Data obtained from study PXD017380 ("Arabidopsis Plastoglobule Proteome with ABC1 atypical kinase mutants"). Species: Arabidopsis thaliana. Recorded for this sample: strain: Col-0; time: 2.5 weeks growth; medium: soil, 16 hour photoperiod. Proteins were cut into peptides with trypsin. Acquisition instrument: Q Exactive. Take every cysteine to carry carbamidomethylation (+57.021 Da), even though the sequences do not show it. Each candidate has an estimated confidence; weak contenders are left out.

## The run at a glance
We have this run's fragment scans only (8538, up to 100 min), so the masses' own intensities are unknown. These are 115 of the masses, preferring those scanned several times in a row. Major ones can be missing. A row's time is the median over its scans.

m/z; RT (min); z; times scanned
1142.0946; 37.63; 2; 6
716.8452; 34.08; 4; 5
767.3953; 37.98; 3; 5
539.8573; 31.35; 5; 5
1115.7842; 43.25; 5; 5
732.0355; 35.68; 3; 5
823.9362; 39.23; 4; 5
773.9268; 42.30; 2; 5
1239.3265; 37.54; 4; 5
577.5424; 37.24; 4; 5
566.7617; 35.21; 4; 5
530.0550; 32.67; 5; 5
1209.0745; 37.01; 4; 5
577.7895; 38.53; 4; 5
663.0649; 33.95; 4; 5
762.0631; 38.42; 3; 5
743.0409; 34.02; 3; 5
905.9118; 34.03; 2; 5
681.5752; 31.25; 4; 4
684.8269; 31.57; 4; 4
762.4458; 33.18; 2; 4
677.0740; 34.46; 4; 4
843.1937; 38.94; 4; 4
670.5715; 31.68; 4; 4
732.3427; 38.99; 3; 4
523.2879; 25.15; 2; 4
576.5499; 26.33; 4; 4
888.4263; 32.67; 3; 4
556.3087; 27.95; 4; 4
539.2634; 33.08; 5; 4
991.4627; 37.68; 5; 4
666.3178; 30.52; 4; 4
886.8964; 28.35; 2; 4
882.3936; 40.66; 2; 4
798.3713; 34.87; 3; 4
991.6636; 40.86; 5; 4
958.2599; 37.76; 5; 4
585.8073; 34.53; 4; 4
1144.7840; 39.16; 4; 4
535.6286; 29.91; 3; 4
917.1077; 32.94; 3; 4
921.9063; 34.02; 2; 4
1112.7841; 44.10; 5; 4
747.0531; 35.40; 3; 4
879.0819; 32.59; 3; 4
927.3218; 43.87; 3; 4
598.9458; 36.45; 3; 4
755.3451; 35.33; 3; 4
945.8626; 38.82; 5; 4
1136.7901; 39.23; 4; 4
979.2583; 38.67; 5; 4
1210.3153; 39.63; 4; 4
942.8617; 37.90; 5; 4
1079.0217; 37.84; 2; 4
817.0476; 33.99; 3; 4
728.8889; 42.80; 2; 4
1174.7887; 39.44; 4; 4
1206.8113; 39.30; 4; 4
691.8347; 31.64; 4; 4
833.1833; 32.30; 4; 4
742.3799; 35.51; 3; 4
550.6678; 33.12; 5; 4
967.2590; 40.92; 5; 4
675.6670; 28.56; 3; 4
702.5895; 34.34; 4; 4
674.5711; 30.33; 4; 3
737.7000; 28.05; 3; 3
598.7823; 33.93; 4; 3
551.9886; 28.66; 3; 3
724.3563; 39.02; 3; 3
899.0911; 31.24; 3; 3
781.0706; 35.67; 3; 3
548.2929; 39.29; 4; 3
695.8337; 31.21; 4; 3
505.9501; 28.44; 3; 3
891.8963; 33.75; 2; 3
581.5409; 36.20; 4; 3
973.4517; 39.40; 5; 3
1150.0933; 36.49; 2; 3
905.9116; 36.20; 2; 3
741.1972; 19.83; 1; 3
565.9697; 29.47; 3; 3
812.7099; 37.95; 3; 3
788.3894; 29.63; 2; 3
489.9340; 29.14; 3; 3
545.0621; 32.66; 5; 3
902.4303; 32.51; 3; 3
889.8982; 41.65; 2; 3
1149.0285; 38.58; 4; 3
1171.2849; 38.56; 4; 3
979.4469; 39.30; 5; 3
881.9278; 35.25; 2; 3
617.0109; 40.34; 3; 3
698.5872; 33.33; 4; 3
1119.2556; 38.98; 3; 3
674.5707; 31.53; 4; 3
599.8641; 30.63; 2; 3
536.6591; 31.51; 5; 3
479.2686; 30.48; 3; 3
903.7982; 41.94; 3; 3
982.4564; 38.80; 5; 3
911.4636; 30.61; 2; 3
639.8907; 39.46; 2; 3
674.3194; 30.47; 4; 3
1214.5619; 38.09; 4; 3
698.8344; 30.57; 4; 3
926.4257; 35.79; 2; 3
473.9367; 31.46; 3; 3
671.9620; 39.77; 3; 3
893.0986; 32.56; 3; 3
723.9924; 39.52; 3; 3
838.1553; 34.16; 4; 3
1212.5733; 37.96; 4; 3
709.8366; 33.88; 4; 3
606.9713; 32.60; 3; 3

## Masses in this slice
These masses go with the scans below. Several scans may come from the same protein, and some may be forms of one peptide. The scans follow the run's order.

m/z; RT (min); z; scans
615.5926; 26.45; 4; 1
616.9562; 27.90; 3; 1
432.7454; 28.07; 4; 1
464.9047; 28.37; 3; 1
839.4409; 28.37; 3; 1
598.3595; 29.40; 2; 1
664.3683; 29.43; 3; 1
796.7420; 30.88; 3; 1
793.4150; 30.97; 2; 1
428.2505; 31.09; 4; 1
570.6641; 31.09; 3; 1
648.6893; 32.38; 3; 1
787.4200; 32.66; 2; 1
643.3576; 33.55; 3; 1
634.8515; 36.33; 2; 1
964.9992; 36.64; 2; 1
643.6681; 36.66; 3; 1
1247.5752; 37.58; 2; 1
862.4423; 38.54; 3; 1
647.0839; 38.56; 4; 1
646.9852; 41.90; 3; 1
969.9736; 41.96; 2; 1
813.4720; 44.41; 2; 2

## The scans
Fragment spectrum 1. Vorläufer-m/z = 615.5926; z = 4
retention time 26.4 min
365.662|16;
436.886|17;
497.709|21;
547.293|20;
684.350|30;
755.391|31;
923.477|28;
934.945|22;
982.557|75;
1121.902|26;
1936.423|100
Candidate peptides:
- KEETPVAPAPVETKPAAPVVAETK (prob. 60%)
From: Patellin-2 (PATL2, Q56ZI2), if the peptide is right
Peak assignments: b6 at 684.350, b7 at 755.391, b9 at 923.477, y10 at 982.557

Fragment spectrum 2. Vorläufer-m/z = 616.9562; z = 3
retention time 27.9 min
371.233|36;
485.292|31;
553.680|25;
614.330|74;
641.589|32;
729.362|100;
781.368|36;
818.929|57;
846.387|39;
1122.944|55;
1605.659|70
Candidate peptides:
- ASENSDRNVFDENPVR (prob. 90%)
From: Monofunctional riboflavin biosynthesis protein RIBA 3, chloroplastic (RIBA3, Q9FN89)
Peak assignments: y3 at 371.233, y4 at 485.292, y5 at 614.330, y6 at 729.362, y13++ at 781.368

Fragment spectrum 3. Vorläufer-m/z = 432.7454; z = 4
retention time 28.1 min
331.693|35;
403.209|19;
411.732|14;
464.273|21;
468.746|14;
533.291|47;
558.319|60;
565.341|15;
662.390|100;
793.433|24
Candidate peptides:
- IQDQKPPKMPTGFIK (prob. 90%)
From: Anthranilate synthase alpha subunit 2, chloroplastic (ASA2, P32069)
Peak assignments: y6++ at 331.693, y10++ at 558.319, y5 at 565.341, y6 at 662.390, y7 at 793.433

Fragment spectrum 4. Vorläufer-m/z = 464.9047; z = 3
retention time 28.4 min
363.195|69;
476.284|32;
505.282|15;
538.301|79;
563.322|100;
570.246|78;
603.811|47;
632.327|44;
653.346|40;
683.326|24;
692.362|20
Candidate peptides:
- EGMNRLESLTSR (prob. 99%)
From: Anthranilate synthase alpha subunit 2, chloroplastic (ASA2, P32069)
Peak assignments: y3 at 363.195, y4 at 476.284, y9++ at 538.301, y5 at 563.322, b5-H2O at 570.246, y10++ at 603.811, y11++ at 632.327, b6-H2O at 683.326, y6 at 692.362

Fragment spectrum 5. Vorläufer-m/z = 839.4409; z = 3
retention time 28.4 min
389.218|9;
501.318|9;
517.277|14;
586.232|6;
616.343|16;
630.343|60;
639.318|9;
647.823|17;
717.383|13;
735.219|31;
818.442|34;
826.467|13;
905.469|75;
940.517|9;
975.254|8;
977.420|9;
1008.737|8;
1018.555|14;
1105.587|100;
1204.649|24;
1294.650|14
Candidate peptides:
- KATSLEPVNNNGSVSLSTTVQNQK (prob. 99%)
From: Phytyl ester synthase 1, chloroplastic (PES1, Q9ZVN2)
Peak assignments: y3 at 389.218, y4 at 517.277, y5 at 616.343, b6 at 630.343, b13-H2O++ at 647.823, y6 at 717.383, y7 at 818.442, b8 at 826.467, y8 at 905.469, b9 at 940.517, y9 at 1018.555, y10 at 1105.587, y11 at 1204.649, b13-H2O at 1294.650

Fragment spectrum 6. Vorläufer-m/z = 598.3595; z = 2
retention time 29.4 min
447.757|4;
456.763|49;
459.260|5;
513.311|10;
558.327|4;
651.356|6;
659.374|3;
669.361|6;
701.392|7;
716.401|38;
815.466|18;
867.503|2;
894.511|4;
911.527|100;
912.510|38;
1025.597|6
Candidate peptides:
- AVLPVGTVSGAPK (prob. 99%)
From: Anthranilate synthase alpha subunit 2, chloroplastic (ASA2, P32069)
Peak assignments: y10-H2O++ at 447.757, y10++ at 456.763, y5 at 459.260, y11++ at 513.311, y6 at 558.327, y7 at 659.374, y8 at 716.401, y9 at 815.466, y10-H2O at 894.511, y10 at 912.510, y11 at 1025.597

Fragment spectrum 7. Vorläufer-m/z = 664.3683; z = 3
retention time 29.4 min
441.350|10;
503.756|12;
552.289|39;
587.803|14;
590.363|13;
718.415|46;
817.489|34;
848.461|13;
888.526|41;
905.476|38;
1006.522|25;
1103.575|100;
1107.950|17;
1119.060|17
Candidate peptides:
- KTEIVFVAPTGEEISSRK (prob. 90%)
From: Methyl-CpG-binding domain-containing protein 10 (MBD10, Q9XI36)
Peak assignments: y9++ at 503.756, y10++ at 552.289, y11++ at 587.803, y5 at 590.363, b6 at 718.415, b7 at 817.489, y7 at 848.461, b8 at 888.526, y8 at 905.476, y9 at 1006.522, y10 at 1103.575

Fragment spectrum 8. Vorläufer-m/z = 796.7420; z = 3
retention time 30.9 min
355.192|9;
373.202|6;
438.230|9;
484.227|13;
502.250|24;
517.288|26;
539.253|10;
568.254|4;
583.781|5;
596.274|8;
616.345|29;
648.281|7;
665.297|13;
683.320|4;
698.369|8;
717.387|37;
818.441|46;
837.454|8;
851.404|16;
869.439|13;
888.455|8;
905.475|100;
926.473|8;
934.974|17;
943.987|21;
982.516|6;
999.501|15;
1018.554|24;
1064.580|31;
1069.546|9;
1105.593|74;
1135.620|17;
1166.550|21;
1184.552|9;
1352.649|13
Relative to scan 5, the neutral mass is about 128.10 Da lighter. The peaks in common include scan 5's y5, y6, y7, y8, y9 and y10. Moved by the same mass: scan 5's b6 to 502.250 (b5 here), b8 to 698.369 (b7 here).
Candidate peptides:
- ATSLEPVNNNGSVSLSTTVQNQK (prob. 99%)
From: Phytyl ester synthase 1, chloroplastic (PES1, Q9ZVN2)
Peak assignments: b4-H2O at 355.192, b4 at 373.202, b5 at 502.250, y5 at 616.345, b7 at 698.369, y6 at 717.387, y7 at 818.441, y8-NH3 at 888.455, y8 at 905.475, b9 at 926.473, y18-H2O++ at 934.974, y18++ at 943.987, y19-H2O++ at 999.501, y9 at 1018.554, y10 at 1105.593, b12-H2O at 1166.550, b12 at 1184.552, b14-H2O at 1352.649

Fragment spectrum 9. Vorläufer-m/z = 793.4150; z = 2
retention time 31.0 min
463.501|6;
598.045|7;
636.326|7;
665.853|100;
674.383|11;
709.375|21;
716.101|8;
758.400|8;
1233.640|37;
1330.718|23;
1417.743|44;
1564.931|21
Candidate peptides:
- APSPGGGSSTIVTLADR (prob. 90%)
From: Nuclear-pore anchor (NUA, A4GSN8)
Peak assignments: y14++ at 665.853, y6 at 674.383, y15++ at 709.375, y13 at 1233.640, y14 at 1330.718, y15 at 1417.743

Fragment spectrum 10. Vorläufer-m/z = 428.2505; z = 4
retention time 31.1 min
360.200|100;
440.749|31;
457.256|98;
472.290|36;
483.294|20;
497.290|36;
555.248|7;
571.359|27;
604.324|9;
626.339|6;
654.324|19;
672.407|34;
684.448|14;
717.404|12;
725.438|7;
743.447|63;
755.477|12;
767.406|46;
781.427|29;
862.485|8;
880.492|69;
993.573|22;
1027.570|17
Candidate peptides:
- LLDSKSHVLLFPGGAR (prob. 90%)
From: Phytyl ester synthase 1, chloroplastic (PES1, Q9ZVN2)
Peak assignments: y4 at 360.200, b8++ at 440.749, y5 at 457.256, b9++ at 497.290, y6 at 604.324, y7 at 717.404, b7 at 781.427, b8-H2O at 862.485, b8 at 880.492, b9 at 993.573

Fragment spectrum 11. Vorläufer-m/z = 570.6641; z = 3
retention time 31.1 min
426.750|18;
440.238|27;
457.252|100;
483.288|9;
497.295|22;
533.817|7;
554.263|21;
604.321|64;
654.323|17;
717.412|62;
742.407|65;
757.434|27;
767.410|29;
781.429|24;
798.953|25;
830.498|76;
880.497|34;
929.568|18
Same neutral mass as scan 10, at another charge and at about the same time. Shared peaks include that scan's b7, b8, b9++, y5, y6 and y7.
Candidate peptides:
- LLDSKSHVLLFPGGAR (prob. 99%)
From: Phytyl ester synthase 1, chloroplastic (PES1, Q9ZVN2)
Peak assignments: y5 at 457.252, b9++ at 497.295, y10++ at 533.817, y6 at 604.321, y7 at 717.412, y14++ at 742.407, b7 at 781.429, y15++ at 798.953, y8 at 830.498, b8 at 880.497, y9 at 929.568

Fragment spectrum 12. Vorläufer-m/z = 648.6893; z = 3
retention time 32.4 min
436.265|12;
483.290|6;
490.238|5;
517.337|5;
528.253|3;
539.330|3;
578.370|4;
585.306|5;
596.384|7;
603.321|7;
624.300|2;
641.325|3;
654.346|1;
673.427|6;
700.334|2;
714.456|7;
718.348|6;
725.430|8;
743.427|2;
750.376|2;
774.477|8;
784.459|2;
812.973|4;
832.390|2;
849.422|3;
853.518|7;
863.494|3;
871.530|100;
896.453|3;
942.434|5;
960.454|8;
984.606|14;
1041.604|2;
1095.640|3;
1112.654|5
Candidate peptides:
- M(+15.99)ATLGIDNQLPTGVKIEK (prob. 99%)
From: Phytyl ester synthase 1, chloroplastic (PES1, Q9ZVN2)
Peak assignments: y8++ at 436.265, b5 at 490.238, y4 at 517.337, b6-H2O at 585.306, b6 at 603.321, b7-CH4SO at 654.346, y6 at 673.427, b7-H2O at 700.334, b7 at 718.348, y7 at 774.477, y15++ at 812.973, b8 at 832.390, y8-H2O at 853.518, y16++ at 863.494, y8 at 871.530, b9-CH4SO at 896.453, b9-H2O at 942.434, b9 at 960.454, y9 at 984.606, y10-NH3 at 1095.640

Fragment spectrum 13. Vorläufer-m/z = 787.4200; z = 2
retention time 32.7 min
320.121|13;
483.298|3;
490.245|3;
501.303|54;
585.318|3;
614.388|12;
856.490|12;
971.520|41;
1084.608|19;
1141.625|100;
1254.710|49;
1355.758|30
Candidate peptides:
- M(+15.99)ATLGIDNQLPTGVK (prob. 99%)
From: Phytyl ester synthase 1, chloroplastic (PES1, Q9ZVN2)
Peak assignments: y5-H2O at 483.298, y5 at 501.303, y6 at 614.388, y8 at 856.490, y9 at 971.520, y10 at 1084.608, y11 at 1141.625, y12 at 1254.710, y13 at 1355.758

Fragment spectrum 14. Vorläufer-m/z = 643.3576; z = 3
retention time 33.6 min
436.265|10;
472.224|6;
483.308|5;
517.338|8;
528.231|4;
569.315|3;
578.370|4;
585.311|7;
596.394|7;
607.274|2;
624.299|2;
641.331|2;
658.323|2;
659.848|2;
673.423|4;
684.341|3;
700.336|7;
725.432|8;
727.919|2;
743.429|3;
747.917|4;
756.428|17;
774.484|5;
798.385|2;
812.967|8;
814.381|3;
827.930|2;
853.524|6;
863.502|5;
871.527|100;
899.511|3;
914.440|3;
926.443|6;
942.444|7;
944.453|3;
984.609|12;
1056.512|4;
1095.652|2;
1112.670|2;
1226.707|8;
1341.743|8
Against scan 12, this peptide measures about 16.00 Da lighter. The peaks in common include scan 12's y4, y6, y7, y8, y8++, y9, y15++ and y16++. Moved by the same mass: that scan's b9 to 944.453.
Candidate peptides:
- MATLGIDNQLPTGVKIEK (prob. 99%)
From: Phytyl ester synthase 1, chloroplastic (PES1, Q9ZVN2)
Peak assignments: y8++ at 436.265, y4 at 517.338, b6-H2O at 569.315, y6 at 673.423, b7-H2O at 684.341, y13++ at 727.919, y14-NH3++ at 747.917, y14++ at 756.428, y7 at 774.484, b8-H2O at 798.385, y15++ at 812.967, y8-H2O at 853.524, y16++ at 863.502, y8 at 871.527, b9-H2O at 926.443, b9 at 944.453, y9 at 984.609, y10-NH3 at 1095.652, y10 at 1112.670, y11 at 1226.707, y12 at 1341.743

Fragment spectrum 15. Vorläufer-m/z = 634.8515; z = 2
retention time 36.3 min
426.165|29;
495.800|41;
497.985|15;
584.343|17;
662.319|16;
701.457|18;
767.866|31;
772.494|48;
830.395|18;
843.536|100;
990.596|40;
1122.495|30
Candidate peptides:
- DYFAAAKEILK (prob. 90%)
From: Phytyl ester synthase 1, chloroplastic (PES1, Q9ZVN2)
Peak assignments: b3 at 426.165, y9++ at 495.800, y6 at 701.457, y7 at 772.494, y8 at 843.536, y9 at 990.596

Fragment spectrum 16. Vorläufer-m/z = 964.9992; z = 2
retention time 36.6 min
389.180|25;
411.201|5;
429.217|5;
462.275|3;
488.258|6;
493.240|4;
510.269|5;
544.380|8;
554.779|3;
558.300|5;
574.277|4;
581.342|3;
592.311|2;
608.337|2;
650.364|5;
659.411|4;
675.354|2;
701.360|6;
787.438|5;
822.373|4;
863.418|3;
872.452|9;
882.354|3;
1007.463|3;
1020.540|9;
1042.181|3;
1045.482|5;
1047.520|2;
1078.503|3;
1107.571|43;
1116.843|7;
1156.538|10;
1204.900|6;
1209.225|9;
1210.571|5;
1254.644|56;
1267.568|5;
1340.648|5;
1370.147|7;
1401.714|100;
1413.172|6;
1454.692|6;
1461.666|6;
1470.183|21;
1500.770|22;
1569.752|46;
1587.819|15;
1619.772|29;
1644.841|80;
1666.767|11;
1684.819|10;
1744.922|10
Candidate peptides:
- NAVGSVFFSTMEDGKIVK (prob. 99%)
From: Phytyl ester synthase 1, chloroplastic (PES1, Q9ZVN2)
Peak assignments: b5-H2O at 411.201, b5 at 429.217, b6-H2O at 510.269, y5 at 544.380, y6 at 659.411, b7 at 675.354, y12++ at 701.360, y16++ at 872.452, y9 at 1020.540, y10 at 1107.571, y11 at 1254.644, y12 at 1401.714, y13 at 1500.770, y14 at 1587.819, y15 at 1644.841, b16-NH3 at 1666.767

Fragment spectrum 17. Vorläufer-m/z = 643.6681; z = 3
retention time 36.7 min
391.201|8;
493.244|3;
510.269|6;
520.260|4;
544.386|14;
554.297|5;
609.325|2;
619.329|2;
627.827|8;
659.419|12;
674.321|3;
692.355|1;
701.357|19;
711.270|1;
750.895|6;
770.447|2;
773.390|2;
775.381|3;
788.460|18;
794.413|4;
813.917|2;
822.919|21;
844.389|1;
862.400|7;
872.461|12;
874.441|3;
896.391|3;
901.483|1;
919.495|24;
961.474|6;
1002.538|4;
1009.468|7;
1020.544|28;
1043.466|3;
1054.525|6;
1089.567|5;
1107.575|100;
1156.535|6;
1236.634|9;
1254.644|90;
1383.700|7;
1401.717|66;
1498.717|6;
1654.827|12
The same neutral mass as scan 16, at another charge and at about the same time. Recurring here: scan 16's y5, y6, y9, y10, y11, y12, y12++ and y16++.
Candidate peptides:
- NAVGSVFFSTMEDGKIVK (prob. 99%)
From: Phytyl ester synthase 1, chloroplastic (PES1, Q9ZVN2)
Peak assignments: internal-GSVF at 391.201, b6-H2O at 510.269, y5 at 544.386, y10++ at 554.297, y11++ at 627.827, y6 at 659.419, y12-H2O++ at 692.355, y12++ at 701.357, y13++ at 750.895, y7-H2O at 770.447, y7 at 788.460, y14++ at 794.413, y15-H2O++ at 813.917, y15++ at 822.919, y16++ at 872.461, y8-H2O at 901.483, y8 at 919.495, y9-H2O at 1002.538, y9 at 1020.544, y10-H2O at 1089.567, y10 at 1107.575, y11-H2O at 1236.634, y11 at 1254.644, y12-H2O at 1383.700, y12 at 1401.717

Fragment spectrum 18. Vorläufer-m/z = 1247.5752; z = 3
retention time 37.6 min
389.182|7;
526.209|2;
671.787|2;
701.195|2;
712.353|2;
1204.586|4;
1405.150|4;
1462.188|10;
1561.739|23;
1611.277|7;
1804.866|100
Candidate peptides: not identified

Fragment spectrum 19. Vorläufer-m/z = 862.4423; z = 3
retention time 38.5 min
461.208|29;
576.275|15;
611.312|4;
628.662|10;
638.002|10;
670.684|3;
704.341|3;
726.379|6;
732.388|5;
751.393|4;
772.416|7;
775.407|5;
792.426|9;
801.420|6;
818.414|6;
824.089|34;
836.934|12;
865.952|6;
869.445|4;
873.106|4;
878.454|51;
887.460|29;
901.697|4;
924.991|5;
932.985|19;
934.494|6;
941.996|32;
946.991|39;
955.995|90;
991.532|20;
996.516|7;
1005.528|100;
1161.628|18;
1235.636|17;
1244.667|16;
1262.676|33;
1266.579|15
Candidate peptides:
- SVLDRLNYSLTHTTATHVPSFEP (prob. 90%)
From: Phytyl ester synthase 1, chloroplastic (PES1, Q9ZVN2)
Peak assignments: y4-H2O at 461.208, y5 at 576.275, b14-H2O++ at 792.426, b14++ at 801.420, b15++ at 836.934, b16-H2O++ at 878.454, b16++ at 887.460, b17-H2O++ at 946.991, b17++ at 955.995, b18-H2O++ at 996.516, b18++ at 1005.528, b10 at 1161.628, b22++ at 1235.636, b11-H2O at 1244.667, b11 at 1262.676

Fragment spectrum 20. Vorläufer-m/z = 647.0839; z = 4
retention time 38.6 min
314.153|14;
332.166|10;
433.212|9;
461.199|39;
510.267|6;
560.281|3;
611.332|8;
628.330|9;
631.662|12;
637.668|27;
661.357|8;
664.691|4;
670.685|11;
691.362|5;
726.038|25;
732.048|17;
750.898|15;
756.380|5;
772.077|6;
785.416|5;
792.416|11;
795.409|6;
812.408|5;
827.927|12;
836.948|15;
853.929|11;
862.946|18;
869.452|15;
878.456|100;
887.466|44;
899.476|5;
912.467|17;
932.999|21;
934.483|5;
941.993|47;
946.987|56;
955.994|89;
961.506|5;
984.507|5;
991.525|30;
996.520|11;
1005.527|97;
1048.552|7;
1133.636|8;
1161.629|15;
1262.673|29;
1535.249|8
The same neutral mass as scan 19, in a different charge state and at about the same time. The peaks in common include scan 19's b10, b11, b15++, b16++, b17++ and b18++.
Candidate peptides:
- SVLDRLNYSLTHTTATHVPSFEP (prob. 90%)
From: Phytyl ester synthase 1, chloroplastic (PES1, Q9ZVN2)
Peak assignments: y4-H2O at 461.199, b17+++ at 637.668, b18+++ at 670.685, b12-H2O++ at 691.362, b20+++ at 732.048, b13++ at 750.898, b14-H2O++ at 792.416, y7 at 812.408, b15-H2O++ at 827.927, b15++ at 836.948, b16-H2O++ at 878.456, b16++ at 887.466, b17-H2O++ at 946.987, b17++ at 955.994, b8 at 961.506, b18-H2O++ at 996.520, b18++ at 1005.527, b9 at 1048.552, a10 at 1133.636, b10 at 1161.629, b11 at 1262.673

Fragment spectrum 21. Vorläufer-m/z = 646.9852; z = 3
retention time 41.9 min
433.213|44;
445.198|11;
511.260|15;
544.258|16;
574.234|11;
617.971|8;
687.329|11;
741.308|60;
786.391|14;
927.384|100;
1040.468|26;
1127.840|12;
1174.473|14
Candidate peptides:
- IVSDEIELLWDDGYGSK (prob. 90%)
From: Phytyl ester synthase 1, chloroplastic (PES1, Q9ZVN2)
Peak assignments: y5 at 511.260, b5 at 544.258, y7 at 741.308, b7 at 786.391, y8 at 927.384, y9 at 1040.468

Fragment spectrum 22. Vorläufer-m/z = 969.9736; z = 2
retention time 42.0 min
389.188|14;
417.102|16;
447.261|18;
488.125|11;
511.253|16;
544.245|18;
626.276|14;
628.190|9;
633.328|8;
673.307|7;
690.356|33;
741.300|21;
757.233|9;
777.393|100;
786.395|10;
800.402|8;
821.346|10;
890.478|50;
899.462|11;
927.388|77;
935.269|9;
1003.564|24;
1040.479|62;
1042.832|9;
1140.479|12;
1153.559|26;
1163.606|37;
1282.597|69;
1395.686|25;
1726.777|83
The same neutral mass as scan 21, at another charge and at about the same time. Recurring here: scan 21's b7, y5, y7, y8 and y9.
Candidate peptides:
- IVSDEIELLWDDGYGSK (prob. 99%)
From: Phytyl ester synthase 1, chloroplastic (PES1, Q9ZVN2)
Peak assignments: y5 at 511.253, y6 at 626.276, y7 at 741.300, b7 at 786.395, b8 at 899.462, y8 at 927.388, y9 at 1040.479, y10 at 1153.559, y11 at 1282.597, y12 at 1395.686, y15 at 1726.777

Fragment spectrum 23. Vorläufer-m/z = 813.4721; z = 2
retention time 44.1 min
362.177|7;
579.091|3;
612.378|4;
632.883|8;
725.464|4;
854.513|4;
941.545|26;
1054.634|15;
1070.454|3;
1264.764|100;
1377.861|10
Candidate peptides:
- TM(+15.99)LPLLSELGGIIPR (prob. 99%)
From: Phytyl ester synthase 1, chloroplastic (PES1, Q9ZVN2)
Peak assignments: b3 at 362.177, y6 at 612.378, y12++ at 632.883, y7 at 725.464, y8 at 854.513, y9 at 941.545, y10 at 1054.634, y12 at 1264.764, y13 at 1377.861

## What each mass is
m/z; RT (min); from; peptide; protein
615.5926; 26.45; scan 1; KEETPVAPAPVETKPAAPVVAETK (uncertain); PATL2, if the peptide is right
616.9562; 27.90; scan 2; ASENSDRNVFDENPVR; RIBA3
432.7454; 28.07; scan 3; IQDQKPPKMPTGFIK; ASA2
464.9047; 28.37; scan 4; EGMNRLESLTSR; ASA2
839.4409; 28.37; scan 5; KATSLEPVNNNGSVSLSTTVQNQK; PES1
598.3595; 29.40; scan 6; AVLPVGTVSGAPK; ASA2
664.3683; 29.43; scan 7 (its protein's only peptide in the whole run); KTEIVFVAPTGEEISSRK; MBD10 (rests on one peptide)
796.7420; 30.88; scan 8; ATSLEPVNNNGSVSLSTTVQNQK; PES1
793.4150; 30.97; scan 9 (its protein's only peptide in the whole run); APSPGGGSSTIVTLADR; NUA (rests on one peptide)
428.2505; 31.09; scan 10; LLDSKSHVLLFPGGAR; PES1
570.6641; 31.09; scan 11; LLDSKSHVLLFPGGAR; PES1
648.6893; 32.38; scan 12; M(+15.99)ATLGIDNQLPTGVKIEK; PES1
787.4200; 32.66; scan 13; M(+15.99)ATLGIDNQLPTGVK; PES1
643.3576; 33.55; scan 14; MATLGIDNQLPTGVKIEK; PES1
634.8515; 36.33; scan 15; DYFAAAKEILK; PES1
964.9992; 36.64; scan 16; NAVGSVFFSTMEDGKIVK; PES1
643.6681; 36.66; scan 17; NAVGSVFFSTMEDGKIVK; PES1
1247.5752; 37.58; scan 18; unknown; -
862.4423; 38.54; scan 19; SVLDRLNYSLTHTTATHVPSFEP; PES1
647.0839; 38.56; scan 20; SVLDRLNYSLTHTTATHVPSFEP; PES1
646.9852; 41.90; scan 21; IVSDEIELLWDDGYGSK; PES1
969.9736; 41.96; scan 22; IVSDEIELLWDDGYGSK; PES1
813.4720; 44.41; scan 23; TM(+15.99)LPLLSELGGIIPR; PES1

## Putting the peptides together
- Scans 3, 4 and 6: 3 peptides of Anthranilate synthase alpha subunit 2, chloroplastic (ASA2, P32069). These scans cover residues 276-302 and 489-501 of its 621 residues.
- Scans 5, 8, 10, 11, 12, 13, 14, 15, 16, 17, 19, 20, 21, 22 and 23: 10 peptides of Phytyl ester synthase 1, chloroplastic (PES1, Q9ZVN2). These scans cover residues 36-59, 74-90, 94-104, 262-279, 287-301, 419-436, 515-530 and 682-704 of its 704 residues.